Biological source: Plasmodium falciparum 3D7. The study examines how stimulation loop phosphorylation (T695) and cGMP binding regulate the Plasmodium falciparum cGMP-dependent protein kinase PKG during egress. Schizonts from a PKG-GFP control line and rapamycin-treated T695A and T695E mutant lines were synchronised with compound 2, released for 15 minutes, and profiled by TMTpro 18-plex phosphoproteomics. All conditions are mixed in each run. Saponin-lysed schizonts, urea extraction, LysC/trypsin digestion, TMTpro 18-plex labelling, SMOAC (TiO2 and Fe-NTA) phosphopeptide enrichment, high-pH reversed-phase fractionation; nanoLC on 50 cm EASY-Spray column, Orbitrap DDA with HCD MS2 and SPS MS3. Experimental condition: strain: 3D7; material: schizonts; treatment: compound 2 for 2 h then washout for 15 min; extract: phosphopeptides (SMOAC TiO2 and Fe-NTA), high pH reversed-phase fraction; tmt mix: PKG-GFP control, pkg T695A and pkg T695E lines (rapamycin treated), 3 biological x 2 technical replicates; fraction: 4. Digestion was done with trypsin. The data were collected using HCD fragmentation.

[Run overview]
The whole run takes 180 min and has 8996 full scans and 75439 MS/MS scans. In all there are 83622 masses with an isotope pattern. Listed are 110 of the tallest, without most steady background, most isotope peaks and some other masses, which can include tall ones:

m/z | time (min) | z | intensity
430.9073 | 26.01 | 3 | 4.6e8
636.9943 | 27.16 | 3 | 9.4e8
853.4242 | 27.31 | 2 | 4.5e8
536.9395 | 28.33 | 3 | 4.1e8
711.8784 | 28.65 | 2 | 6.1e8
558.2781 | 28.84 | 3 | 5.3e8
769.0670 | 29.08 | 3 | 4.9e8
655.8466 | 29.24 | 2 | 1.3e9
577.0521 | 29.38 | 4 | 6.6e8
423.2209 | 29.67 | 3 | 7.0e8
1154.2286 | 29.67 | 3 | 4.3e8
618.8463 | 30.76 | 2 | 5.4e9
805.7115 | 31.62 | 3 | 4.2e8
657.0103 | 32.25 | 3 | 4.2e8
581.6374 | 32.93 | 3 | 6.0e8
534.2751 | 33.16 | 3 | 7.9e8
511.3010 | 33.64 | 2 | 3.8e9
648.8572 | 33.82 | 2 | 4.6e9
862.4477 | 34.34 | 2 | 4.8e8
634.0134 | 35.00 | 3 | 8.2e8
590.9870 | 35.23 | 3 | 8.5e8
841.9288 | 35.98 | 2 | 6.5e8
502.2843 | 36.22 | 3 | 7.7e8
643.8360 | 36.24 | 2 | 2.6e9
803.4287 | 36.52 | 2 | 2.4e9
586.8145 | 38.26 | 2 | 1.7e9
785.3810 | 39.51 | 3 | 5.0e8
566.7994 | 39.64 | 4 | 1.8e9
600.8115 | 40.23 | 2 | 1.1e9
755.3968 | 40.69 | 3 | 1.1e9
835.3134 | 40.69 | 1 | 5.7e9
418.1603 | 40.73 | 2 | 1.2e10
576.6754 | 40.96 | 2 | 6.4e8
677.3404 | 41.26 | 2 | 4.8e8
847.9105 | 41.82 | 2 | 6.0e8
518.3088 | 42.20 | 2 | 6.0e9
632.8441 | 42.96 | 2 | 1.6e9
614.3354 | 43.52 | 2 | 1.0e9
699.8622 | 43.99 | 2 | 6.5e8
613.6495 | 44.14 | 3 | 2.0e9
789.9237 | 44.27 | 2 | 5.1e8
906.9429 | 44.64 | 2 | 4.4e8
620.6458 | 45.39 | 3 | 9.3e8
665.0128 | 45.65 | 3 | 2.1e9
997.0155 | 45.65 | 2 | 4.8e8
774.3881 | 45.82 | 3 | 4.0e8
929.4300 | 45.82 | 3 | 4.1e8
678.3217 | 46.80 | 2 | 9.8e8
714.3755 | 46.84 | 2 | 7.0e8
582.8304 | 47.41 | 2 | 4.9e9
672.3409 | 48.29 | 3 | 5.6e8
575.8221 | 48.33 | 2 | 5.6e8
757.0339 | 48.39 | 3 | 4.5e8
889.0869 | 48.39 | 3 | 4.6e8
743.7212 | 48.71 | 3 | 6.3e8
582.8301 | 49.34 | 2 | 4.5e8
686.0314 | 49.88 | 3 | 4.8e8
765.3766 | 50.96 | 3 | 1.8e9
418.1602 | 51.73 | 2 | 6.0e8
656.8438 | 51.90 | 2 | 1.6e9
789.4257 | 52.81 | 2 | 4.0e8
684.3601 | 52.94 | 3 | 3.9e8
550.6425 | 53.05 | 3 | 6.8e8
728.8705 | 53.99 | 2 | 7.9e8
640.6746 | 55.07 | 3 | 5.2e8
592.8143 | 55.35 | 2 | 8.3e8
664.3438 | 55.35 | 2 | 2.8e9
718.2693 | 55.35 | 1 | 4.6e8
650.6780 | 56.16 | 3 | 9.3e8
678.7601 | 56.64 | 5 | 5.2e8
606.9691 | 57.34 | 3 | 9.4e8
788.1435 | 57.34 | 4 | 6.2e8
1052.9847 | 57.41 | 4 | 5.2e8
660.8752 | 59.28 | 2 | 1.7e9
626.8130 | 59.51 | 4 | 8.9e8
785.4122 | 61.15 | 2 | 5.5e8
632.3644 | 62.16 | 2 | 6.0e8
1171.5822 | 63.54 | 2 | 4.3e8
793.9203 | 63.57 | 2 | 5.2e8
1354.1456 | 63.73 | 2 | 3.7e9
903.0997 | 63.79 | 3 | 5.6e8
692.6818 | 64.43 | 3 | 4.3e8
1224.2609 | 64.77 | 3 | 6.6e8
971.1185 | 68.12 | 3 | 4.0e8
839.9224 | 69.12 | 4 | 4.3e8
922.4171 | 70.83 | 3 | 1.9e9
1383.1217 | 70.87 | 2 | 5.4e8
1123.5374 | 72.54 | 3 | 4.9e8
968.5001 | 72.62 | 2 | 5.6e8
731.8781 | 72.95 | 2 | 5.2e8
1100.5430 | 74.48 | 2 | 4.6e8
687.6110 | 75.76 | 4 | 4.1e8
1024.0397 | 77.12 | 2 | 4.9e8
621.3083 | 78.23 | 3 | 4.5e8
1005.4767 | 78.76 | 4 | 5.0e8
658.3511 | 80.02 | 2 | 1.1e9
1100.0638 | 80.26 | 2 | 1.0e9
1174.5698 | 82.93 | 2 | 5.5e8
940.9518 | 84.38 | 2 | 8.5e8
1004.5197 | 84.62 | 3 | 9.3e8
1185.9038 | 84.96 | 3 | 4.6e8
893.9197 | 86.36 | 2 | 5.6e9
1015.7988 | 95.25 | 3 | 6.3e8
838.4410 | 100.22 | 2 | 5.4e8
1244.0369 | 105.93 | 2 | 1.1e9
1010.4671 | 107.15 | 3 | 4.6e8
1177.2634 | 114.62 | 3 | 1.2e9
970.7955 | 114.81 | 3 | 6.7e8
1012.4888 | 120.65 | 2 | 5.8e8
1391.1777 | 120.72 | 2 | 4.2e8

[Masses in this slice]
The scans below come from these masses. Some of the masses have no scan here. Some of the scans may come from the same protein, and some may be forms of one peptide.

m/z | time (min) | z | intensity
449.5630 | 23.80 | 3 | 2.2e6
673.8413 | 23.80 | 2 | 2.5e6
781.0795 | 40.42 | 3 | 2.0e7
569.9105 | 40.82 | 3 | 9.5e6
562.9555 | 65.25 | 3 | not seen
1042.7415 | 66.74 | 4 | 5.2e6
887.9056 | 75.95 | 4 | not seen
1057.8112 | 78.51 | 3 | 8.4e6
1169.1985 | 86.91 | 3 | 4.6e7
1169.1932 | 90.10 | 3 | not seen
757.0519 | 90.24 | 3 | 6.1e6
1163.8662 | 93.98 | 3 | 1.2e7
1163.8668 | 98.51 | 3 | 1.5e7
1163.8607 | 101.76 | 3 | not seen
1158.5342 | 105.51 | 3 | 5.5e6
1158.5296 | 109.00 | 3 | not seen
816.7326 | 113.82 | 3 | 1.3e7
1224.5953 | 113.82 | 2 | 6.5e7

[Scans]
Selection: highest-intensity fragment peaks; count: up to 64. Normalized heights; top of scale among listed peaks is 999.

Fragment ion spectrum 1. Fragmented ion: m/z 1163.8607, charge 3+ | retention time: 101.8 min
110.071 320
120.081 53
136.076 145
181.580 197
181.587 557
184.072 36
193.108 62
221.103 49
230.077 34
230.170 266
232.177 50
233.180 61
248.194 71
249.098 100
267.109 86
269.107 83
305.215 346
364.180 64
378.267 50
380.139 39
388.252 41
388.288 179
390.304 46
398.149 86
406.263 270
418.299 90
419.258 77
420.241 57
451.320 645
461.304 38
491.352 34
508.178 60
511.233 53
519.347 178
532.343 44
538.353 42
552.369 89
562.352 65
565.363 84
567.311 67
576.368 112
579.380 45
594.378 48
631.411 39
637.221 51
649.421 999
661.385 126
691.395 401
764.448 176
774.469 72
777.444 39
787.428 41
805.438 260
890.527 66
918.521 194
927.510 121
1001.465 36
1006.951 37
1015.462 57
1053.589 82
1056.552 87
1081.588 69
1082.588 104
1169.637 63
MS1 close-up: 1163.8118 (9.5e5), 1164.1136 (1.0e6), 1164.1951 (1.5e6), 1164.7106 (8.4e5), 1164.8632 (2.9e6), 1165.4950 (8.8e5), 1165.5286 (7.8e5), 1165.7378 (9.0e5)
Matched peaks: 649.421 -> y3, 451.320 -> y1, 305.215 -> whole tag, 110.071 -> immonium H, 406.263 -> b1, 519.347 -> b2, 764.448 -> y4, 136.076 -> immonium Y, 927.510 -> y5, 576.368 -> b3, 249.098 -> internal-EH-H2O, 552.369 -> y2, 1056.552 -> y6, 267.109 -> internal-EH, 398.149 -> internal-EHM, 269.107 -> internal-HM, 1169.637 -> y7, 511.233 -> internal-EHML, 378.267 -> a1, 787.428 -> b5-NH3, 631.411 -> y3-H2O, 380.139 -> internal-EHM-H2O, 491.352 -> a2
Proposed peptide: [TMTpro]-TLGNNLY[Phospho]M[Oxidation]NNESGDEHMLEYDPTK[TMTpro]
Estimated confidence: 0.35
Runners-up: [TMTpro]-TLGNNLY[Phospho]MNNESGDEHM[Oxidation]LEYDPTK[TMTpro], probability 0.30; [TMTpro]-TLGNNLYM[Oxidation]NNES[Phospho]GDEHMLEYDPTK[TMTpro], probability 0.25

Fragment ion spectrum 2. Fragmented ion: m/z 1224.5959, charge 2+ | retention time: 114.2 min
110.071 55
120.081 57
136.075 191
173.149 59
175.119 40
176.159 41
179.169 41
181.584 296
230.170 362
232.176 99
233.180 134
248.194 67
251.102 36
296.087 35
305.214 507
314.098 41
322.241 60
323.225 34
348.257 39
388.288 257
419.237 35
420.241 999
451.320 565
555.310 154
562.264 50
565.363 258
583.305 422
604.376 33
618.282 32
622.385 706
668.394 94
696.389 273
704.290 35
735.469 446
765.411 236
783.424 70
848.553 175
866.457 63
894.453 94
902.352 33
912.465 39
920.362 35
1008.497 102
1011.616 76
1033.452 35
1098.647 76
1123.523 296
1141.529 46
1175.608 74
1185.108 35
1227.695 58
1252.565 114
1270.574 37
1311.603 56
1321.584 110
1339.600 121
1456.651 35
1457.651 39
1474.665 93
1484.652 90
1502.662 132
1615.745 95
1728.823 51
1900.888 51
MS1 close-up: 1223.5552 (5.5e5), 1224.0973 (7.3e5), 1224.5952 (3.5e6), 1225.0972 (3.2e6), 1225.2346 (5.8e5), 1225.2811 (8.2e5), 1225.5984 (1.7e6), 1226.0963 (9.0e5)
Matched peaks: 420.241 -> b1, 622.385 -> y3, 451.320 -> y1, 305.214 -> whole tag, 735.469 -> y4, 583.305 -> b2, 1123.523 -> b7-H3PO4, 696.389 -> b3, 565.363 -> y2, 765.411 -> b4-H3PO4, 136.075 -> immonium Y, 848.553 -> y5, 555.310 -> a2, 1502.662 -> b10-H3PO4, 1339.600 -> b9-H3PO4, 1252.565 -> b8-H3PO4, 1008.497 -> b6-H3PO4, 1615.745 -> b11-H3PO4, 668.394 -> a3, 894.453 -> b5-H3PO4, 1011.616 -> y6, 1098.647 -> y7, 1175.608 -> precursor-H3PO4^2, 1227.695 -> y8, 1728.823 -> b12-H3PO4, 251.102 -> internal-SY, 604.376 -> y3-H2O
Proposed peptide: [TMTpro]-DYLS[Phospho]ENDESYLLGNK[TMTpro]
Estimated confidence: 0.98

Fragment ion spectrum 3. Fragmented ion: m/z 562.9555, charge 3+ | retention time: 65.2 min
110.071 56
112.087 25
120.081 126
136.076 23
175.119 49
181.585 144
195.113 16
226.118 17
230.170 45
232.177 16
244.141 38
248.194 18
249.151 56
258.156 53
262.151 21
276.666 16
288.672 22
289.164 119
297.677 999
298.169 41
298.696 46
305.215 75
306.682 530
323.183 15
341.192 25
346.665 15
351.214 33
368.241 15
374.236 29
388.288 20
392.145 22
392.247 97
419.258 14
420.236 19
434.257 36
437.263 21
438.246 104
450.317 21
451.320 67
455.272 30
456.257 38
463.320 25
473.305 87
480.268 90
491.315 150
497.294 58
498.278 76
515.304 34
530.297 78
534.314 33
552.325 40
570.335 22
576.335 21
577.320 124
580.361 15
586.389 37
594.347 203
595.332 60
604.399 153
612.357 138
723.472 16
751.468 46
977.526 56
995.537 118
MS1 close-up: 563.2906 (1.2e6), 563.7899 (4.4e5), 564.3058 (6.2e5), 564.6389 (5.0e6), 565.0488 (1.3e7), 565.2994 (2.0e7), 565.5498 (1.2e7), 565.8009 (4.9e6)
Matched peaks: 297.677 -> y5-H3PO4^2, 594.347 -> y5-H3PO4, 604.399 -> b3, 491.315 -> b2, 120.081 -> immonium F, 995.537 -> b6, 392.247 -> b1, 473.305 -> b2-H2O, 530.297 -> precursor-H3PO4^3, 305.215 -> whole tag, 497.294 -> y4-H3PO4, 977.526 -> b6-H2O, 249.151 -> y4-H3PO4^2, 175.119 -> y1, 751.468 -> b4, 244.141 -> y2-H3PO4, 586.389 -> b3-H2O, 351.214 -> internal-PPR, 463.320 -> a2, 112.087 -> immonium R-NH3, 392.145 -> internal-FED, 723.472 -> a4, 195.113 -> internal-PP, 346.665 -> y5^2
Proposed peptide: [TMTpro]-SVLFEDPPRS[Phospho]R
Estimated confidence: 0.99

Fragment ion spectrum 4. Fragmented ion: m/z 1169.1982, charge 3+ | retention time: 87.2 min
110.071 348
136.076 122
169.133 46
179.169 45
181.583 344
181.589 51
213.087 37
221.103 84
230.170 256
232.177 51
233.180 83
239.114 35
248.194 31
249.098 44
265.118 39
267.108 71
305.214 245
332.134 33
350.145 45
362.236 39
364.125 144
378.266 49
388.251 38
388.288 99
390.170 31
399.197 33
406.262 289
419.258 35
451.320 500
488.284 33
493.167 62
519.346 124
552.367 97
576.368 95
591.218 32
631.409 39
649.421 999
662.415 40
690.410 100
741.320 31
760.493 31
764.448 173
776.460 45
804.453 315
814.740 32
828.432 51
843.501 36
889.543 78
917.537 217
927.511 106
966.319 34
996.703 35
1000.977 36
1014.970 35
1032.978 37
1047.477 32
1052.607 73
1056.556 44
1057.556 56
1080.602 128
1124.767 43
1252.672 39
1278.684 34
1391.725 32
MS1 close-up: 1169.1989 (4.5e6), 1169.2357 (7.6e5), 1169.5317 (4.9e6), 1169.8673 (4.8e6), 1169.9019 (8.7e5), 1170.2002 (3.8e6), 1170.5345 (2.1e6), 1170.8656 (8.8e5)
Matched peaks: 649.421 -> y3, 451.320 -> y1, 110.071 -> immonium H, 804.453 -> b5, 406.262 -> b1, 305.214 -> whole tag, 917.537 -> b6, 764.448 -> y4, 1080.602 -> b7, 519.346 -> b2, 136.076 -> immonium Y, 927.511 -> y5, 690.410 -> b4, 552.367 -> y2, 576.368 -> b3, 889.543 -> a6, 1052.607 -> a7, 267.108 -> internal-EH, 1057.556 -> y6 iso1, 378.266 -> a1, 776.460 -> a5, 1056.556 -> y6, 249.098 -> internal-EH-H2O, 662.415 -> a4, 1252.672 -> y8-CH4SO, 631.409 -> y3-H2O, 213.087 -> internal-DP, 239.114 -> internal-EH-CO, 399.197 -> internal-LGNN, 1391.725 -> b10-CH4SO, 390.170 -> internal-M[Oxidation]LE
Proposed peptide: [TMTpro]-TLGNNLYM[Oxidation]NNES[Phospho]GDEHM[Oxidation]LEYDPTK[TMTpro]
Estimated confidence: 0.95

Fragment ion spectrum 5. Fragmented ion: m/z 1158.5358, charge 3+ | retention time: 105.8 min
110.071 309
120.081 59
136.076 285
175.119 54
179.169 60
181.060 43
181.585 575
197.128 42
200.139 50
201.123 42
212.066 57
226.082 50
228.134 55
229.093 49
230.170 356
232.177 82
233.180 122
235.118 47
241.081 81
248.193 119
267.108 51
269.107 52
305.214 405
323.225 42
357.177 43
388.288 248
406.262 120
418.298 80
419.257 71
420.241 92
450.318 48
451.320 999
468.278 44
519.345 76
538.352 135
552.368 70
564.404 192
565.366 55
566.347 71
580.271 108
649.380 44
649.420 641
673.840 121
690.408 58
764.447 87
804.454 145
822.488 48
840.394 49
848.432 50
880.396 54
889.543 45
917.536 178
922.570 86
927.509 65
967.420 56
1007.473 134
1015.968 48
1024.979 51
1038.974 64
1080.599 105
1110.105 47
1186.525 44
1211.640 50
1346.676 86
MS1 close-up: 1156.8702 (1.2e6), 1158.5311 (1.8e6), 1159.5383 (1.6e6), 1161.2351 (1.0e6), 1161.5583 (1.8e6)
Relative to scan 4, the neutral mass is about 31.99 Da lighter. Shared peaks include scan 4's b4, b5, b6, b7, y1, y2, y3 and y4.
Matched peaks: 451.320 -> y1, 649.420 -> y3, 305.214 -> whole tag, 110.071 -> immonium H, 136.076 -> immonium Y, 917.536 -> b6, 804.454 -> b5, 1007.473 -> y5, 406.262 -> b1, 1080.599 -> b7, 764.447 -> y4, 519.345 -> b2, 552.368 -> y2, 1038.974 -> b16-NH3^2, 690.408 -> b4, 228.134 -> internal-NL, 269.107 -> internal-HM, 267.108 -> internal-EH, 200.139 -> internal-NL-CO, 1211.640 -> b8, 229.093 -> internal-NN, 889.543 -> a6
Proposed peptide: [TMTpro]-TLGNNLYMNNESGDEHMLEY[Phospho]DPTK[TMTpro]
Estimated confidence: 0.75
Runners-up: [TMTpro]-TLGNNLYMNNES[Phospho]GDEHMLEYDPTK[TMTpro], probability 0.20

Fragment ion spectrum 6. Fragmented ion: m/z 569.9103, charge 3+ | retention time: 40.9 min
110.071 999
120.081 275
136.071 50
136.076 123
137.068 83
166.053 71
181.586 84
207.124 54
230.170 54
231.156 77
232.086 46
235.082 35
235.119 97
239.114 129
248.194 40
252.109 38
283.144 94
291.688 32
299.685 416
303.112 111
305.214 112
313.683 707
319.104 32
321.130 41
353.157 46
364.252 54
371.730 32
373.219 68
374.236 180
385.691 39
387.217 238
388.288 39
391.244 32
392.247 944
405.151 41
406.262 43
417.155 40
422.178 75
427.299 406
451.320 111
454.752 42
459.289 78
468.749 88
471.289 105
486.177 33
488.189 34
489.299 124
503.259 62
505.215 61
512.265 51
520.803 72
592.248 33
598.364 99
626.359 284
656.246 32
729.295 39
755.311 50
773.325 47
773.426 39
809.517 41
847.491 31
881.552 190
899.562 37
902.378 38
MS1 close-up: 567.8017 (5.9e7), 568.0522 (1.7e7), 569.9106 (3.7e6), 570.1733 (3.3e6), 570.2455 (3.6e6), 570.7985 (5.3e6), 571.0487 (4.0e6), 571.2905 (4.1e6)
Matched peaks: 110.071 -> immonium H, 392.247 -> b1, 313.683 -> b3^2, 626.359 -> b3, 120.081 -> immonium F, 387.217 -> b4^2, 239.114 -> y2-CH4SO, 489.299 -> b2, 136.076 -> immonium Y, 305.214 -> whole tag, 303.112 -> y2, 471.289 -> b2-H2O, 598.364 -> a3, 235.119 -> internal-PH, 468.749 -> b5^2, 166.053 -> y1, 503.259 -> b6-H2O^2, 364.252 -> a1, 207.124 -> internal-PH-CO, 512.265 -> b6^2, 353.157 -> y3-CH4SO, 417.155 -> y3, 773.426 -> b4, 252.109 -> internal-NH, 486.177 -> y4-H3PO4
Proposed peptide: [TMTpro]-SPHFYSTS[Phospho]NHM[Oxidation]
Estimated confidence: 0.55
Runners-up: [TMTpro]-SPHFYS[Phospho]TSNHM[Oxidation], probability 0.30; [TMTpro]-SPHFYST[Phospho]SNHM[Oxidation], probability 0.10

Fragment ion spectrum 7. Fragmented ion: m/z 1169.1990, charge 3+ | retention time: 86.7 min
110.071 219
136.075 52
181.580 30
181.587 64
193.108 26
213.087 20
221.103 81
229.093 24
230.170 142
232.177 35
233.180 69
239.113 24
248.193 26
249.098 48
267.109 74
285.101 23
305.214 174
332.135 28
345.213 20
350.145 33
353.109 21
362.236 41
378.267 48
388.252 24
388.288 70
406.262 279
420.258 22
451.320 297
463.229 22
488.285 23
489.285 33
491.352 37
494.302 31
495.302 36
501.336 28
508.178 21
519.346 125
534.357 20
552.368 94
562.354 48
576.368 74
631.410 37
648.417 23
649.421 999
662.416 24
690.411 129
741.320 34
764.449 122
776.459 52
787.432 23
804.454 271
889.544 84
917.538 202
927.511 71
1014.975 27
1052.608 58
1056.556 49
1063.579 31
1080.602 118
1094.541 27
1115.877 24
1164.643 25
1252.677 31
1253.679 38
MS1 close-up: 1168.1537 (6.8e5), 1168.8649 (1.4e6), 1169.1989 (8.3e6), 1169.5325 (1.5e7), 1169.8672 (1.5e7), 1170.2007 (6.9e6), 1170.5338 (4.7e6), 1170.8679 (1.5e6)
Same precursor as scan 4 and at about the same time. Recurring here: that scan's b6, b7, y1, y2, y3, y4, y5 and y6.
Matched peaks: 649.421 -> y3, 451.320 -> y1, 406.262 -> b1, 804.454 -> b5, 110.071 -> immonium H, 917.538 -> b6, 305.214 -> whole tag, 690.411 -> b4, 519.346 -> b2, 764.449 -> y4, 1080.602 -> b7, 552.368 -> y2, 889.544 -> a6, 576.368 -> b3, 267.109 -> internal-EH, 927.511 -> y5, 1052.608 -> a7, 136.075 -> immonium Y, 776.459 -> a5, 1056.556 -> y6, 378.267 -> a1, 249.098 -> internal-EH-H2O, 1253.679 -> y8-CH4SO iso1, 631.410 -> y3-H2O, 491.352 -> a2, 1063.579 -> b7-NH3, 1252.677 -> y8-CH4SO, 501.336 -> b2-H2O, 662.416 -> a4, 239.113 -> internal-EH-CO, 229.093 -> internal-NN, 787.432 -> b5-NH3, 285.101 -> internal-HM[Oxidation], 534.357 -> y2-H2O, 213.087 -> internal-DP
Proposed peptide: [TMTpro]-TLGNNLYM[Oxidation]NNES[Phospho]GDEHM[Oxidation]LEYDPTK[TMTpro]
Estimated confidence: 0.98

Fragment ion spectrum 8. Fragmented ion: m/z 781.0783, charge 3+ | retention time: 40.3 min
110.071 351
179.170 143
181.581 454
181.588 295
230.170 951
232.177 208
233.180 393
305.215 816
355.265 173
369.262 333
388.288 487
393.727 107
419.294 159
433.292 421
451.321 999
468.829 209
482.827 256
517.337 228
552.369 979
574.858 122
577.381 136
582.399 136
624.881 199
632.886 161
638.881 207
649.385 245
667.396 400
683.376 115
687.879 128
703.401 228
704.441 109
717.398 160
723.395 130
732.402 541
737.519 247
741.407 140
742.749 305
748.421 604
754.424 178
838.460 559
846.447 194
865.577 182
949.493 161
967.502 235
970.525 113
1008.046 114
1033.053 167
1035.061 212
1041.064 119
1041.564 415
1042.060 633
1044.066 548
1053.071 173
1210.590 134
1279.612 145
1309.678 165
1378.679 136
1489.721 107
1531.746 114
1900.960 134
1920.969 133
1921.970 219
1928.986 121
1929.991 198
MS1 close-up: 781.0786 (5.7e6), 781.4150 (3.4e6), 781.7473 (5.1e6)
Matched peaks: 451.321 -> y1, 552.369 -> y2, 305.215 -> whole tag, 748.421 -> precursor-H3PO4^3, 838.460 -> y5, 433.292 -> b2^2, 667.396 -> y3, 369.262 -> b1^2, 482.827 -> b3^2, 737.519 -> b1, 649.385 -> y3-H2O, 967.502 -> y6, 517.337 -> b4-H3PO4^2, 703.401 -> b7-H3PO4^2, 638.881 -> b6-H3PO4^2, 846.447 -> b10-H3PO4^2, 865.577 -> b2, 949.493 -> y6-H2O, 1279.612 -> y9-H3PO4, 1378.679 -> y10-H3PO4, 1210.590 -> y8
Proposed peptide: [TMTpro]-K[TMTpro]QVS[Phospho]NEEGNDTK[TMTpro]
Estimated confidence: 0.99

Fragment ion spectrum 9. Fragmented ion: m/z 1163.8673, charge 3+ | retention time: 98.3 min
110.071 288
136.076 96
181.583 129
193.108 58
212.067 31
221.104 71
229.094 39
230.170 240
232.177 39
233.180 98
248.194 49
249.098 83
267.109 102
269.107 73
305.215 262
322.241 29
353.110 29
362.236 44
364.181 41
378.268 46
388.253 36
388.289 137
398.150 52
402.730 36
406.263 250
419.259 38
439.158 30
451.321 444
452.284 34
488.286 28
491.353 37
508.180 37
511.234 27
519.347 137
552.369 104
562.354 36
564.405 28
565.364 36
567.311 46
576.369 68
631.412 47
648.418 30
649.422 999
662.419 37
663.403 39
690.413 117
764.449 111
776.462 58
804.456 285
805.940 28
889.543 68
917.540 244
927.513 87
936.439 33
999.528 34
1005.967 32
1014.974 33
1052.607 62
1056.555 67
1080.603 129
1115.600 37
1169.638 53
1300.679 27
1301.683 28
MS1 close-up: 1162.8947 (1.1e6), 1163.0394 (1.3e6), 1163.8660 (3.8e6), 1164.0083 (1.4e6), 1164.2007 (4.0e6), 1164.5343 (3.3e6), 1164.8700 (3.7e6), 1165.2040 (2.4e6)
Compared with scan 4, the neutral mass is about 15.99 Da lighter. Shared peaks include scan 4's b6, b7, y1, y2, y3, y4, y5 and y6.
Matched peaks: 649.422 -> y3, 451.321 -> y1, 110.071 -> immonium H, 804.456 -> b5, 305.215 -> whole tag, 406.263 -> b1, 917.540 -> b6, 519.347 -> b2, 1080.603 -> b7, 690.413 -> b4, 764.449 -> y4, 552.369 -> y2, 267.109 -> internal-EH, 136.076 -> immonium Y, 927.513 -> y5, 249.098 -> internal-EH-H2O, 269.107 -> internal-HM, 576.369 -> b3, 889.543 -> a6, 1056.555 -> y6, 1052.607 -> a7, 776.462 -> a5, 1169.638 -> y7, 398.150 -> internal-EHM, 631.412 -> y3-H2O, 378.268 -> a1, 229.094 -> internal-NN, 491.353 -> a2, 662.419 -> a4, 439.158 -> internal-GDEH, 1301.683 -> y8 iso1, 1300.679 -> y8, 511.234 -> internal-EHML
Proposed peptide: [TMTpro]-TLGNNLYM[Oxidation]NNES[Phospho]GDEHMLEYDPTK[TMTpro]
Estimated confidence: 0.85
Runners-up: [TMTpro]-TLGNNLYMNNES[Phospho]GDEHM[Oxidation]LEYDPTK[TMTpro], probability 0.10

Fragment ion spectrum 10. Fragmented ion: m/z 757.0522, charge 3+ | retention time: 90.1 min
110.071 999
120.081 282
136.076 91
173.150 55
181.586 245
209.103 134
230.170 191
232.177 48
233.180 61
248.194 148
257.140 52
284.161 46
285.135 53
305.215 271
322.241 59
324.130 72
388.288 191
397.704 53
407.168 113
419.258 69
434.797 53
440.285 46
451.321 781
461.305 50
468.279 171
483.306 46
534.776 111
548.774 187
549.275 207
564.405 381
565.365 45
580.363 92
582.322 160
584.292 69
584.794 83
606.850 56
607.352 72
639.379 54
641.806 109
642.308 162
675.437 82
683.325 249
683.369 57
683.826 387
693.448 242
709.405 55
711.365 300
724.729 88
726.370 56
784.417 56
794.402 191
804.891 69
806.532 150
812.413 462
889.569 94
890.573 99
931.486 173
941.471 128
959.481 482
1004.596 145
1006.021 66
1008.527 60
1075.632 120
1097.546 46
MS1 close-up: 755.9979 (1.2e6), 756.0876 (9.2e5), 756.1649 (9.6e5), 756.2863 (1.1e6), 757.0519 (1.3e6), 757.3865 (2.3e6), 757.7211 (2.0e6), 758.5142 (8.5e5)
Matched peaks: 110.071 -> immonium H, 451.321 -> y1, 959.481 -> b5, 812.413 -> b4, 683.826 -> b9-H3PO4^2 iso1, 564.405 -> y2, 711.365 -> b3, 120.081 -> immonium F, 305.215 -> whole tag, 683.325 -> b9-H3PO4^2, 693.448 -> y3, 549.275 -> b6^2 iso1, 794.402 -> b4-H2O, 548.774 -> b6^2, 931.486 -> a5, 468.279 -> b1, 642.308 -> b8^2 iso1, 582.322 -> b2, 806.532 -> y4, 1004.596 -> y6-H3PO4, 209.103 -> internal-HA, 941.471 -> b5-H2O, 1075.632 -> y7-H3PO4, 641.806 -> b8^2, 890.573 -> y5-H3PO4 iso1, 889.569 -> y5-H3PO4, 136.076 -> immonium Y, 584.794 -> b7^2 iso1, 675.437 -> y3-H2O, 607.352 -> y8-H3PO4^2 iso1, 324.130 -> internal-HAD, 584.292 -> b7^2, 683.369 -> a3, 784.417 -> a4, 606.850 -> y8-H3PO4^2, 285.135 -> internal-FH, 257.140 -> internal-FH-CO, 440.285 -> a1
Proposed peptide: [TMTpro]-YNETFHADT[Phospho]LELK[TMTpro]
Estimated confidence: 0.99

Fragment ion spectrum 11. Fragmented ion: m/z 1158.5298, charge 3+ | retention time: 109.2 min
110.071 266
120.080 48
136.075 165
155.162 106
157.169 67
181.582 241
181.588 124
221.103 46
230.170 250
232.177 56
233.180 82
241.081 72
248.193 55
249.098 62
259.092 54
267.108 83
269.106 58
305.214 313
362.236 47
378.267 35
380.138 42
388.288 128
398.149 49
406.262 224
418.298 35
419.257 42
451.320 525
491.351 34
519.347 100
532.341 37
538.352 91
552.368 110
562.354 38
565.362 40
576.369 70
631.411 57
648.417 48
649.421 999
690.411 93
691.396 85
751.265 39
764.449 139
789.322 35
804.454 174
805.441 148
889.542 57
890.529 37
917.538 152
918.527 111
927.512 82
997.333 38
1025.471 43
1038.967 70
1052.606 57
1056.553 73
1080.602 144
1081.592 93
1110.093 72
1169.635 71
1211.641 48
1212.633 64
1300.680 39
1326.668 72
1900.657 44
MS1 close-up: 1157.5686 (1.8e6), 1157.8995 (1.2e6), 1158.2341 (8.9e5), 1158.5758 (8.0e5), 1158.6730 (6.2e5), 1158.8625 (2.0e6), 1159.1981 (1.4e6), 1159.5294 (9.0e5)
Against scan 9, the neutral mass is about 16.01 Da lighter. The peaks in common include scan 9's y1, y2, y3, y4, y5, y6, y7 and y8.
Matched peaks: 649.421 -> y3, 451.320 -> y1, 305.214 -> whole tag, 110.071 -> immonium H, 406.262 -> b1, 804.454 -> b5, 136.075 -> immonium Y, 917.538 -> b6, 1080.602 -> b7, 764.449 -> y4, 552.368 -> y2, 519.347 -> b2, 690.411 -> b4, 267.108 -> internal-EH, 927.512 -> y5, 1056.553 -> y6, 1169.635 -> y7, 576.369 -> b3, 249.098 -> internal-EH-H2O, 269.106 -> internal-HM, 631.411 -> y3-H2O, 889.542 -> a6, 1052.606 -> a7, 398.149 -> internal-EHM, 1211.641 -> b8, 380.138 -> internal-EHM-H2O, 1300.680 -> y8, 378.267 -> a1, 491.351 -> a2
Proposed peptide: [TMTpro]-TLGNNLYMNNES[Phospho]GDEHMLEYDPTK[TMTpro]
Estimated confidence: 0.99

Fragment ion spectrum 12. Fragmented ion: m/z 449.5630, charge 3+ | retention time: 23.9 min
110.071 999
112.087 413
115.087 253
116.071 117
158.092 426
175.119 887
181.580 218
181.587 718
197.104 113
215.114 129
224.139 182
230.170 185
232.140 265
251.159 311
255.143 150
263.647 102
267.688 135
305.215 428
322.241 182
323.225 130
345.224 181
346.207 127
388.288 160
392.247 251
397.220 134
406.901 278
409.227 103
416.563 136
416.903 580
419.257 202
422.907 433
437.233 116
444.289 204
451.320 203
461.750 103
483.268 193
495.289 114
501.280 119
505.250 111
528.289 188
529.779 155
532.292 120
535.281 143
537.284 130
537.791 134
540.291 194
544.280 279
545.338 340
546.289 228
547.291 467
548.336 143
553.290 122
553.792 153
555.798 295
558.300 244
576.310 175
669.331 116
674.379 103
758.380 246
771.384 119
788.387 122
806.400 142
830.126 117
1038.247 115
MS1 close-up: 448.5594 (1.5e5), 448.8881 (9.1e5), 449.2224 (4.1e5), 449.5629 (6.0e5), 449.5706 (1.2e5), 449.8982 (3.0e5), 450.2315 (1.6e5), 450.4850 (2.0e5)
Matched peaks: 175.119 -> y1, 416.903 -> precursor-H3PO4^3, 305.215 -> whole tag, 158.092 -> y1-NH3, 112.087 -> immonium R-NH3, 545.338 -> b2-NH3, 232.140 -> y2, 558.300 -> y6-H3PO4, 345.224 -> y3, 537.791 -> b8-H3PO4^2, 215.114 -> y2-NH3, 346.207 -> b3^2, 788.387 -> y8-H3PO4, 501.280 -> y5-H3PO4, 674.379 -> b3-NH3, 409.227 -> b5-H3PO4^2
Proposed peptide: [TMTpro]-RTEGS[Phospho]SLGR
Estimated confidence: 0.90
Runners-up: [TMTpro]-RTEGSS[Phospho]LGR, probability 0.10

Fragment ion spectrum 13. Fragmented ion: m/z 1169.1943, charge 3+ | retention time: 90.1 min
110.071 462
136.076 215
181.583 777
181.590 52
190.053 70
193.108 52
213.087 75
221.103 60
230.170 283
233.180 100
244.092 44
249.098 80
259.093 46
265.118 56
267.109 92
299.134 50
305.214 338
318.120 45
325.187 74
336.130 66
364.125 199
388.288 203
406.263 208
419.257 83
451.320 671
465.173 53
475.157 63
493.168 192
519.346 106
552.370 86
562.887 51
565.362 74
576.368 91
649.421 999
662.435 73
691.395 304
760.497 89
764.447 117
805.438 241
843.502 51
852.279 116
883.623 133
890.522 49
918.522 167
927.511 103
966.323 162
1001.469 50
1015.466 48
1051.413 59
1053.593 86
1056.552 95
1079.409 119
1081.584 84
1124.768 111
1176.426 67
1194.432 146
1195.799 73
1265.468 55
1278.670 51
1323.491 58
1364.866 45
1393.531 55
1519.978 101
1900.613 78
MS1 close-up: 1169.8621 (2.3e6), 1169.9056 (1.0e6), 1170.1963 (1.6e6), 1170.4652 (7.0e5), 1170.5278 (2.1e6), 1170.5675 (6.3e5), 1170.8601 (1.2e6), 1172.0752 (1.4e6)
The same precursor as scan 4, but 3 min later. A modification may sit on another residue here, which would move the fragments between the two sites. Recurring here: that scan's b2, b3, y1, y2, y3, y4, y5 and y6.
Matched peaks: 649.421 -> y3, 451.320 -> y1, 110.071 -> immonium H, 305.214 -> whole tag, 136.076 -> immonium Y, 406.263 -> b1, 764.447 -> y4, 519.346 -> b2, 927.511 -> y5, 1056.552 -> y6, 576.368 -> b3, 552.370 -> y2
Proposed peptide: [TMTpro]-TLGNNLY[Phospho]M[Oxidation]NNESGDEHM[Oxidation]LEYDPTK[TMTpro]
Estimated confidence: 0.60
Runners-up: [TMTpro]-TLGNNLYM[Oxidation]NNES[Phospho]GDEHM[Oxidation]LEYDPTK[TMTpro], probability 0.30

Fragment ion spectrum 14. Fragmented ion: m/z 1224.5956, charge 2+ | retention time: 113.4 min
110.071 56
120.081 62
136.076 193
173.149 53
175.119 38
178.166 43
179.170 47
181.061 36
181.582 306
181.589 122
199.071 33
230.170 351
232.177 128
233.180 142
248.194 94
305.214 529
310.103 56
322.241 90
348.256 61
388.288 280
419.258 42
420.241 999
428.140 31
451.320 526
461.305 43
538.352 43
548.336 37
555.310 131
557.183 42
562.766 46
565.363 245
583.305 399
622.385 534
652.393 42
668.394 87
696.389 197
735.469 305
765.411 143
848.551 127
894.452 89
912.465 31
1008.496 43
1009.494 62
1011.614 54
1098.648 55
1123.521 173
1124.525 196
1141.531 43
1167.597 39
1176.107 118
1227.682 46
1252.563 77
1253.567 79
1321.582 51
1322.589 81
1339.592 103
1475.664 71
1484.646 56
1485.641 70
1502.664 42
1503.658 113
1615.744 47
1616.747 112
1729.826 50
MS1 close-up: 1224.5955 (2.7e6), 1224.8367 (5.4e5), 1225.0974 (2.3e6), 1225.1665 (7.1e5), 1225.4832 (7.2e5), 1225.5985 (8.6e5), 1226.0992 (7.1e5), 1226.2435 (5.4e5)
Same precursor as scan 2. The peaks in common include scan 2's y1, y2, y3, y4, y5, y6, y7 and y8.
Matched peaks: 420.241 -> b1, 622.385 -> y3, 305.214 -> whole tag, 451.320 -> y1, 583.305 -> b2, 735.469 -> y4, 565.363 -> y2, 696.389 -> b3, 1124.525 -> b7-H3PO4 iso1, 136.076 -> immonium Y, 1123.521 -> b7-H3PO4, 765.411 -> b4-H3PO4, 555.310 -> a2, 848.551 -> y5, 1339.592 -> b9-H3PO4, 894.452 -> b5-H3PO4, 668.394 -> a3, 1253.567 -> b8-H3PO4 iso1, 1252.563 -> b8-H3PO4, 1098.648 -> y7, 1011.614 -> y6, 1615.744 -> b11-H3PO4, 1227.682 -> y8, 1008.496 -> b6-H3PO4, 1502.664 -> b10-H3PO4, 548.336 -> y2-NH3
Proposed peptide: [TMTpro]-DYLS[Phospho]ENDESYLLGNK[TMTpro]
Estimated confidence: 0.99

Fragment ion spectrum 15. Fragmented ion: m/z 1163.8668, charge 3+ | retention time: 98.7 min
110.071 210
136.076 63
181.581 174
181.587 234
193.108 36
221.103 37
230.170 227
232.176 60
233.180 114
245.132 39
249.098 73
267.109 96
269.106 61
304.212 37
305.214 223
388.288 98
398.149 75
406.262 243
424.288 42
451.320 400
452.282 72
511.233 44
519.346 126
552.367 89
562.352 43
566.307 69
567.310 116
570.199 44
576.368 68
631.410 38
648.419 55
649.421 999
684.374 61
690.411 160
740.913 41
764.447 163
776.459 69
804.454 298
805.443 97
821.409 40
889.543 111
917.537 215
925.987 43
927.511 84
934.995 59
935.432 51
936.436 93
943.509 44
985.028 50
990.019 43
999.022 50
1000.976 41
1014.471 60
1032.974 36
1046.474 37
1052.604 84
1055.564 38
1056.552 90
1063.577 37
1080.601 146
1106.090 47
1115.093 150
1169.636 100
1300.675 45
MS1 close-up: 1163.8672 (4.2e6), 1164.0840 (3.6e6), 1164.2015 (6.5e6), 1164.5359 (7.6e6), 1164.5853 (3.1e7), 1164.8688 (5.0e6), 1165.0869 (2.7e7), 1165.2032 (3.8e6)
Same precursor as scan 9 and at about the same time. Shared peaks include scan 9's y1, y2, y3, y4, y5, y6, y7 and y8.
Matched peaks: 649.421 -> y3, 451.320 -> y1, 804.454 -> b5, 406.262 -> b1, 305.214 -> whole tag, 917.537 -> b6, 110.071 -> immonium H, 764.447 -> y4, 690.411 -> b4, 1080.601 -> b7, 519.346 -> b2, 889.543 -> a6, 1169.636 -> y7, 267.109 -> internal-EH, 1056.552 -> y6, 552.367 -> y2, 1052.604 -> a7, 927.511 -> y5, 398.149 -> internal-EHM, 249.098 -> internal-EH-H2O, 776.459 -> a5, 576.368 -> b3, 136.076 -> immonium Y, 269.106 -> internal-HM, 1300.675 -> y8, 511.233 -> internal-EHML, 245.132 -> internal-ML, 631.410 -> y3-H2O, 1046.474 -> b16-H3PO4^2, 1063.577 -> b7-NH3
Proposed peptide: [TMTpro]-TLGNNLYM[Oxidation]NNES[Phospho]GDEHMLEYDPTK[TMTpro]
Estimated confidence: 0.95

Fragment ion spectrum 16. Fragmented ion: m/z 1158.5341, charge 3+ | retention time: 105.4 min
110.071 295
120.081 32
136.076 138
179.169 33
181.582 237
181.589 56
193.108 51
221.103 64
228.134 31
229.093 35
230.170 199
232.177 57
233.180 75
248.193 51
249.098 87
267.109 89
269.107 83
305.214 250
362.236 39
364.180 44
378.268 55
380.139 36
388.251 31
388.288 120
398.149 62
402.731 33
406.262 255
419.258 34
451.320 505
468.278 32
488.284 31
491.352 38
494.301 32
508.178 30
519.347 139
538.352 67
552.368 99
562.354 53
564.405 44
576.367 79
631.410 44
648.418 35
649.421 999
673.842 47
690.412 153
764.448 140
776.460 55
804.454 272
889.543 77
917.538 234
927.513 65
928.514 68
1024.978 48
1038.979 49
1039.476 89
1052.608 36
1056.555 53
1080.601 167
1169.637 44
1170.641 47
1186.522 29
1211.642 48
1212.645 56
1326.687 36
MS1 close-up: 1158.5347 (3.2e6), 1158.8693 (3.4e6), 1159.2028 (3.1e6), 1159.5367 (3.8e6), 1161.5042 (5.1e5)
The same precursor as scan 11, but 4 min earlier. The peaks in common include that scan's b8, y1, y2, y3, y4, y5, y6 and y7.
Matched peaks: 649.421 -> y3, 451.320 -> y1, 110.071 -> immonium H, 804.454 -> b5, 406.262 -> b1, 305.214 -> whole tag, 917.538 -> b6, 1080.601 -> b7, 690.412 -> b4, 764.448 -> y4, 519.347 -> b2, 136.076 -> immonium Y, 552.368 -> y2, 267.109 -> internal-EH, 249.098 -> internal-EH-H2O, 269.107 -> internal-HM, 576.367 -> b3, 889.543 -> a6, 928.514 -> y5 iso1, 927.513 -> y5, 398.149 -> internal-EHM, 1212.645 -> b8 iso1, 378.268 -> a1, 776.460 -> a5, 1056.555 -> y6, 1211.642 -> b8, 1170.641 -> y7 iso1, 631.410 -> y3-H2O, 1169.637 -> y7, 491.352 -> a2, 380.139 -> internal-EHM-H2O, 1052.608 -> a7, 229.093 -> internal-NN, 228.134 -> internal-NL
Proposed peptide: [TMTpro]-TLGNNLYMNNES[Phospho]GDEHMLEYDPTK[TMTpro]
Estimated confidence: 0.99

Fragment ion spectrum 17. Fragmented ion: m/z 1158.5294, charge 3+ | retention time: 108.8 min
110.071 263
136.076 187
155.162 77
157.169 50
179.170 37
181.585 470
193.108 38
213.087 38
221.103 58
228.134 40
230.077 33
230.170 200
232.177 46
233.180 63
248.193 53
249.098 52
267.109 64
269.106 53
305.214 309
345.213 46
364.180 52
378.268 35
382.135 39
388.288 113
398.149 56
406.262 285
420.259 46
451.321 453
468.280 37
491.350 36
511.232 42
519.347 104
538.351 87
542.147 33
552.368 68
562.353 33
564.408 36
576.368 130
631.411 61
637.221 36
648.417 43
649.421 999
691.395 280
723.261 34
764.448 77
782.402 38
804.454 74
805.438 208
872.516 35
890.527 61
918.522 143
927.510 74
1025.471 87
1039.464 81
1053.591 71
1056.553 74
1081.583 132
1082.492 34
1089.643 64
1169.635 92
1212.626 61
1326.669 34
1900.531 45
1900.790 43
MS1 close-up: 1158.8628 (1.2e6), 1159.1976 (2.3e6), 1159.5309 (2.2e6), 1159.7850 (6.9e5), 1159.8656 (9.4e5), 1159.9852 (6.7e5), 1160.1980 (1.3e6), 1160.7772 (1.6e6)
The same precursor as scan 11 and at about the same time. A modification may sit on another residue here, which would move the fragments between the two sites. Shared peaks include scan 11's b5, y1, y2, y3, y4, y5, y6 and y7.
Matched peaks: 649.421 -> y3, 451.321 -> y1, 305.214 -> whole tag, 406.262 -> b1, 110.071 -> immonium H, 136.076 -> immonium Y, 576.368 -> b3, 519.347 -> b2, 1169.635 -> y7, 764.448 -> y4, 1056.553 -> y6, 927.510 -> y5, 804.454 -> b5, 552.368 -> y2, 267.109 -> internal-EH, 631.411 -> y3-H2O, 398.149 -> internal-EHM, 269.106 -> internal-HM, 249.098 -> internal-EH-H2O, 511.232 -> internal-EHML, 228.134 -> internal-NL, 382.135 -> internal-DEH, 213.087 -> internal-DP, 491.350 -> a2, 378.268 -> a1
Proposed peptide: [TMTpro]-TLGNNLY[Phospho]MNNESGDEHMLEYDPTK[TMTpro]
Estimated confidence: 0.55
Runners-up: [TMTpro]-TLGNNLYMNNES[Phospho]GDEHMLEYDPTK[TMTpro], probability 0.35

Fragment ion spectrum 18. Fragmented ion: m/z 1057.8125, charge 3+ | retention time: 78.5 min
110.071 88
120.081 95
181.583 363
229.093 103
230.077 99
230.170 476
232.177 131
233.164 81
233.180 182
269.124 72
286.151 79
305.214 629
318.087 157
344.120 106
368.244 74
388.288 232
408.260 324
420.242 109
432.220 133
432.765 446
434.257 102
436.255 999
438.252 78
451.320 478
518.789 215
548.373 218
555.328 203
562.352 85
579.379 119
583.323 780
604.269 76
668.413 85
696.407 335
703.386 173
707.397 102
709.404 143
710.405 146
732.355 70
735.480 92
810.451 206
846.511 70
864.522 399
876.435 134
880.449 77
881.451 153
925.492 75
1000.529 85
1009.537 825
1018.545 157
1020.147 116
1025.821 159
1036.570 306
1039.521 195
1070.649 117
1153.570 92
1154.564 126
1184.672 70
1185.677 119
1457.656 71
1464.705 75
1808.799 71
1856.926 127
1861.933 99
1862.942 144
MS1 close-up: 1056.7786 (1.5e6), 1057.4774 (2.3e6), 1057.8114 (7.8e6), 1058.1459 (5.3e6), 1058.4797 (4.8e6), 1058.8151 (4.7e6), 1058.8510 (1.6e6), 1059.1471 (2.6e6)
Matched peaks: 436.255 -> b1, 583.323 -> b2, 305.214 -> whole tag, 451.320 -> y1, 432.765 -> y4^2, 864.522 -> y4, 696.407 -> b3, 408.260 -> a1, 1036.570 -> y6, 518.789 -> y6^2, 810.451 -> b4, 555.328 -> a2, 1039.521 -> b6, 1154.564 -> b7 iso1, 579.379 -> y2, 344.120 -> internal-NND, 229.093 -> internal-NN, 230.077 -> internal-ND, 120.081 -> immonium F, 735.480 -> y3, 1153.570 -> b7, 668.413 -> a3, 562.352 -> y2-NH3, 286.151 -> internal-ER, 368.244 -> y3^2, 732.355 -> y10-H3PO4^2, 846.511 -> y4-H2O
Proposed peptide: [TMTpro]-MFINNDNINDDS[Phospho]NEDGDERQK[TMTpro]
Estimated confidence: 0.99

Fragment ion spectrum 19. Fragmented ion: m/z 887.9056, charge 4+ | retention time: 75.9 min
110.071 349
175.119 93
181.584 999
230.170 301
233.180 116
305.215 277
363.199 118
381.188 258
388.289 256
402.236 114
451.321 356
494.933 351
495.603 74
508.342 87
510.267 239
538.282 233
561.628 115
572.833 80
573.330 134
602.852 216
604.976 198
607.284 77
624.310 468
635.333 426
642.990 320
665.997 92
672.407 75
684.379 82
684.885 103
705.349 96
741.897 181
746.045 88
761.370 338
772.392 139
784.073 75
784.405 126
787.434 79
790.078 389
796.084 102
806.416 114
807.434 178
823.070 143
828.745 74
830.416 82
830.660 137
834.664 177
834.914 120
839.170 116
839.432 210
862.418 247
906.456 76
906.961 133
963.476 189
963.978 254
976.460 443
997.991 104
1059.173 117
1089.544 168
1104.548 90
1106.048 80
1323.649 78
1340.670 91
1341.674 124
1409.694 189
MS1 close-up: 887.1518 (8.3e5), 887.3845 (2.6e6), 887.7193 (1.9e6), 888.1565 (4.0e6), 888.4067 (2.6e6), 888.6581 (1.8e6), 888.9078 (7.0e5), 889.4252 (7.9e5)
Matched peaks: 624.310 -> y5, 976.460 -> y8, 635.333 -> b3, 494.933 -> b7^3, 110.071 -> immonium H, 761.370 -> y6, 305.215 -> whole tag, 381.188 -> y6^2, 963.978 -> b11^2 iso1, 862.418 -> y7, 510.267 -> y4, 602.852 -> b5^2, 963.476 -> b11^2, 741.897 -> b7^2, 1089.544 -> y9, 772.392 -> b4, 906.961 -> b10^2 iso1, 363.199 -> y3, 561.628 -> b9^3, 402.236 -> b5^3, 806.416 -> b8^2, 997.991 -> b12-H3PO4^2, 684.885 -> b6^2 iso1, 175.119 -> y1, 684.379 -> b6^2, 607.284 -> y5-NH3, 906.456 -> b10^2
Proposed peptide: [TMTpro]-TNDHK[TMTpro]YDEAENS[Phospho]S[Phospho]SLLNTHNFTSR
Estimated confidence: 0.45
Runners-up: [TMTpro]-TNDHK[TMTpro]YDEAENS[Phospho]SS[Phospho]LLNTHNFTSR, probability 0.40; [TMTpro]-TNDHK[TMTpro]YDEAENSS[Phospho]S[Phospho]LLNTHNFTSR, probability 0.15

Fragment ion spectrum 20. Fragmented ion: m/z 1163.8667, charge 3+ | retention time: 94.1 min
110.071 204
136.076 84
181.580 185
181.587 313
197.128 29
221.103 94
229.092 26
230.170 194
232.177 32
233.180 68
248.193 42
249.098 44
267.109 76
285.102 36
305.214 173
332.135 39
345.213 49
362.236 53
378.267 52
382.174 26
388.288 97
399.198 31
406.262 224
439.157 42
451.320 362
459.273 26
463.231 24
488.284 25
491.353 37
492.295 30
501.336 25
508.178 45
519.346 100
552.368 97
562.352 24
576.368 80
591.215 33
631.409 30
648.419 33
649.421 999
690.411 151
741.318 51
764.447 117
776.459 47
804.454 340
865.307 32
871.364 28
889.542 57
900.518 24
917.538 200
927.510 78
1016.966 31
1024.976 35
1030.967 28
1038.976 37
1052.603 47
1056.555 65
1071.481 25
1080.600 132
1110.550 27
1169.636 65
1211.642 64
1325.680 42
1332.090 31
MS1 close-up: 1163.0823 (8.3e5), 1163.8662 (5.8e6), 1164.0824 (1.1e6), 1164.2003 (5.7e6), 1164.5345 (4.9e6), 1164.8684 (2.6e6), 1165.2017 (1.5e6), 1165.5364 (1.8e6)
The same precursor as scan 15, but 5 min earlier. A modification may sit on another residue here, which would move the fragments between the two sites. The peaks in common include that scan's b7, y1, y2, y3, y4, y5, y6 and y7.
Matched peaks: 649.421 -> y3, 451.320 -> y1, 804.454 -> b5, 406.262 -> b1, 110.071 -> immonium H, 917.538 -> b6, 305.214 -> whole tag, 690.411 -> b4, 1080.600 -> b7, 764.447 -> y4, 519.346 -> b2, 552.368 -> y2, 136.076 -> immonium Y, 576.368 -> b3, 927.510 -> y5, 267.109 -> internal-EH, 1169.636 -> y7, 1056.555 -> y6, 1211.642 -> b8, 889.542 -> a6, 378.267 -> a1, 1052.603 -> a7, 776.459 -> a5, 249.098 -> internal-EH-H2O, 1325.680 -> b9, 439.157 -> internal-GDEH, 491.353 -> a2, 285.102 -> internal-HM[Oxidation], 399.198 -> internal-LGNN, 631.409 -> y3-H2O, 229.092 -> internal-NN, 501.336 -> b2-H2O, 900.518 -> b6-NH3
Proposed peptide: [TMTpro]-TLGNNLYMNNES[Phospho]GDEHM[Oxidation]LEYDPTK[TMTpro]
Estimated confidence: 0.99

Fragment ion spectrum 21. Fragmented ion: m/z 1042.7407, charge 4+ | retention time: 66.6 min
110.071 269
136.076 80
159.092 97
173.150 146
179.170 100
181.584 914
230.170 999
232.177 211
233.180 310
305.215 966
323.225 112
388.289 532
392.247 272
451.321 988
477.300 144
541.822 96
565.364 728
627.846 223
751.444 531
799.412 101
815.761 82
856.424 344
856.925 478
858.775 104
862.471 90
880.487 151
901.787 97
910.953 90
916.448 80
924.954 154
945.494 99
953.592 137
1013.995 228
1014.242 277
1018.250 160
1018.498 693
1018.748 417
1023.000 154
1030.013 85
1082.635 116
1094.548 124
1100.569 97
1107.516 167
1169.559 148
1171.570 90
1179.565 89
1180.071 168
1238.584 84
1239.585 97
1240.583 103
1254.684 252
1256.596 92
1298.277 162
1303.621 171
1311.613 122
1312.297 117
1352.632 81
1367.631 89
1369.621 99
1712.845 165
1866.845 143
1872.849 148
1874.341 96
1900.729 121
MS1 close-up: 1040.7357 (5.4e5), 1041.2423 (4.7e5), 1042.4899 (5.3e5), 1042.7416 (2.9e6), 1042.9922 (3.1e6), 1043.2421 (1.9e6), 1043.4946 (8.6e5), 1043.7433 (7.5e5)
Matched peaks: 451.321 -> y1, 305.215 -> whole tag, 565.364 -> y2, 751.444 -> y3, 856.925 -> b10^2 iso1, 856.424 -> b10^2, 392.247 -> b1, 110.071 -> immonium H, 1254.684 -> b6, 627.846 -> b6^2, 1180.071 -> y13-H3PO4^2 iso1, 924.954 -> b11^2, 880.487 -> y4, 1169.559 -> y6, 477.300 -> b3^2, 953.592 -> b3, 1082.635 -> b4, 1240.583 -> y7-H3PO4 iso2, 1239.585 -> y7-H3PO4 iso1, 159.092 -> immonium W, 541.822 -> b4^2, 862.471 -> y4-H2O, 1367.631 -> y8-H3PO4, 1179.565 -> y13-H3PO4^2, 1238.584 -> y7-H3PO4, 916.448 -> b11-NH3^2, 136.076 -> immonium Y
Proposed peptide: [TMTpro]-SK[TMTpro]EEGDNNNDHYK[TMTpro]EEES[Phospho]C[Carbamidomethyl]EEWNK[TMTpro] as its M+1 isotope
Estimated confidence: 0.95

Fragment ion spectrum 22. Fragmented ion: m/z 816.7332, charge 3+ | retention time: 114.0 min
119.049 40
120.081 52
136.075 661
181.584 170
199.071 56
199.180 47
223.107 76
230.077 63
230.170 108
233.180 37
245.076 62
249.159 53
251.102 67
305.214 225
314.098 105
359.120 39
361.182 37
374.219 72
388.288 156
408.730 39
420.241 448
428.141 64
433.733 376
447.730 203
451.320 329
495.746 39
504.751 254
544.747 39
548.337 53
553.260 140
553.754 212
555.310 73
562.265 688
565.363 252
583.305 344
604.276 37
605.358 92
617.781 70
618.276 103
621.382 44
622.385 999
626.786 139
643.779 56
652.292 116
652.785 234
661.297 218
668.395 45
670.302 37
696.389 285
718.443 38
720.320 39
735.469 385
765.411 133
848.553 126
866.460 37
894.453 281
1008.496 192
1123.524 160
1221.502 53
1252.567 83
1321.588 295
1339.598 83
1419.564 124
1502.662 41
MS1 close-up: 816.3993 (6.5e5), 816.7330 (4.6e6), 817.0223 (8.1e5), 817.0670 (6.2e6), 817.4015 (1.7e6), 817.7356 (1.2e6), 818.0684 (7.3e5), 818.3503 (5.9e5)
The same neutral mass as scan 2, at another charge and at about the same time. Shared peaks include scan 2's b1, b2, b3, y1, y2, y3, y4 and y5.
Matched peaks: 622.385 -> y3, 136.075 -> immonium Y, 420.241 -> b1, 735.469 -> y4, 583.305 -> b2, 451.320 -> y1, 696.389 -> b3, 894.453 -> b5-H3PO4, 565.363 -> y2, 305.214 -> whole tag, 1008.496 -> b6-H3PO4, 1123.524 -> b7-H3PO4, 765.411 -> b4-H3PO4, 848.553 -> y5, 1419.564 -> b9-H2O, 605.358 -> y3-NH3, 1339.598 -> b9-H3PO4, 1252.567 -> b8-H3PO4, 223.107 -> internal-SY-CO, 555.310 -> a2, 251.102 -> internal-SY, 230.077 -> internal-ND, 245.076 -> internal-DE, 548.337 -> y2-NH3, 1221.502 -> b7, 668.395 -> a3, 1502.662 -> b10-H3PO4, 359.120 -> internal-END, 718.443 -> y4-NH3
Proposed peptide: [TMTpro]-DYLS[Phospho]ENDESYLLGNK[TMTpro]
Estimated confidence: 0.99

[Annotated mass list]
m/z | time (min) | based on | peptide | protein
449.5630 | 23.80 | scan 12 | [TMTpro]-RTEGS[Phospho]SLGR (site uncertain) | Uncharacterized protein (A0A5K1K907)
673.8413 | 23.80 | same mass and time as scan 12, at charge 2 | [TMTpro]-RTEGS[Phospho]SLGR (site uncertain) | Uncharacterized protein (A0A5K1K907)
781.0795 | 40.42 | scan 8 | [TMTpro]-K[TMTpro]QVS[Phospho]NEEGNDTK[TMTpro] | Mon2/Sec7/BIG1-like dimerisation and cyclophilin-binding domain-containing protein (Q8IKV0)
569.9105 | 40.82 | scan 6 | [TMTpro]-SPHFYSTS[Phospho]NHM[Oxidation] (site uncertain) | Uncharacterized protein (A0A5K1K907)
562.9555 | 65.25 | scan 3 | [TMTpro]-SVLFEDPPRS[Phospho]R | Uncharacterized protein (Q8I3J7)
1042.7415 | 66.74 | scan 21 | [TMTpro]-SK[TMTpro]EEGDNNNDHYK[TMTpro]EEES[Phospho]C[Carbamidomethyl]EEWNK[TMTpro] as its M+1 isotope | Mon2/Sec7/BIG1-like dimerisation and cyclophilin-binding domain-containing protein (Q8IKV0)
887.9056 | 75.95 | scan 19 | [TMTpro]-TNDHK[TMTpro]YDEAENS[Phospho]S[Phospho]SLLNTHNFTSR (site uncertain) | Uncharacterized protein (Q8I3J7)
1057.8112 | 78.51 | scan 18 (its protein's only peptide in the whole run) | [TMTpro]-MFINNDNINDDS[Phospho]NEDGDERQK[TMTpro] | Asparagine synthase (Q8IE77) (rests on one peptide)
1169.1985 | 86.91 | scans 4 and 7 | [TMTpro]-TLGNNLYM[Oxidation]NNES[Phospho]GDEHM[Oxidation]LEYDPTK[TMTpro] | Uncharacterized protein (A0A5K1K907)
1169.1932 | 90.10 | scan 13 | [TMTpro]-TLGNNLY[Phospho]M[Oxidation]NNESGDEHM[Oxidation]LEYDPTK[TMTpro] (site uncertain) | Uncharacterized protein (A0A5K1K907)
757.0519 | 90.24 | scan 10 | [TMTpro]-YNETFHADT[Phospho]LELK[TMTpro] | Mon2/Sec7/BIG1-like dimerisation and cyclophilin-binding domain-containing protein (Q8IKV0)
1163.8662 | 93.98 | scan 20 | [TMTpro]-TLGNNLYMNNES[Phospho]GDEHM[Oxidation]LEYDPTK[TMTpro] | Uncharacterized protein (A0A5K1K907)
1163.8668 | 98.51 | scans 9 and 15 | [TMTpro]-TLGNNLYM[Oxidation]NNES[Phospho]GDEHMLEYDPTK[TMTpro] | Uncharacterized protein (A0A5K1K907)
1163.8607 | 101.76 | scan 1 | [TMTpro]-TLGNNLY[Phospho]M[Oxidation]NNESGDEHMLEYDPTK[TMTpro] (site uncertain) | Uncharacterized protein (A0A5K1K907)
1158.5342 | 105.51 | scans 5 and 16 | [TMTpro]-TLGNNLYMNNES[Phospho]GDEHMLEYDPTK[TMTpro] | Uncharacterized protein (A0A5K1K907)
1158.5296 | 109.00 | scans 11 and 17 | [TMTpro]-TLGNNLYMNNES[Phospho]GDEHMLEYDPTK[TMTpro] | Uncharacterized protein (A0A5K1K907)
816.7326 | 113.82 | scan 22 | [TMTpro]-DYLS[Phospho]ENDESYLLGNK[TMTpro] | Uncharacterized protein (A0A5K1K907)
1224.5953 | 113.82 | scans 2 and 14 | [TMTpro]-DYLS[Phospho]ENDESYLLGNK[TMTpro] | Uncharacterized protein (A0A5K1K907)

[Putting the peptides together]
- Scans 1, 2, 4, 5, 6, 7, 9, 11, 12, 13, 14, 15, 16, 17, 20 and 22: 4 peptides of Uncharacterized protein (PF3D7_1352400, A0A5K1K907). These scans cover residues 85-93, 940-963, 1240-1254 and 1425-1435 of its 1594 residues.
- Scans 3 and 19: 2 peptides of Uncharacterized protein (PF3D7_0526800, Q8I3J7). These scans cover residues 307-330 and 352-362 of its 368 residues.
- Scans 8, 10 and 21: 3 peptides of Mon2/Sec7/BIG1-like dimerisation and cyclophilin-binding domain-containing protein (PF3D7_1452600, Q8IKV0). These scans cover residues 369-391, 578-590 and 756-767 of its 3347 residues.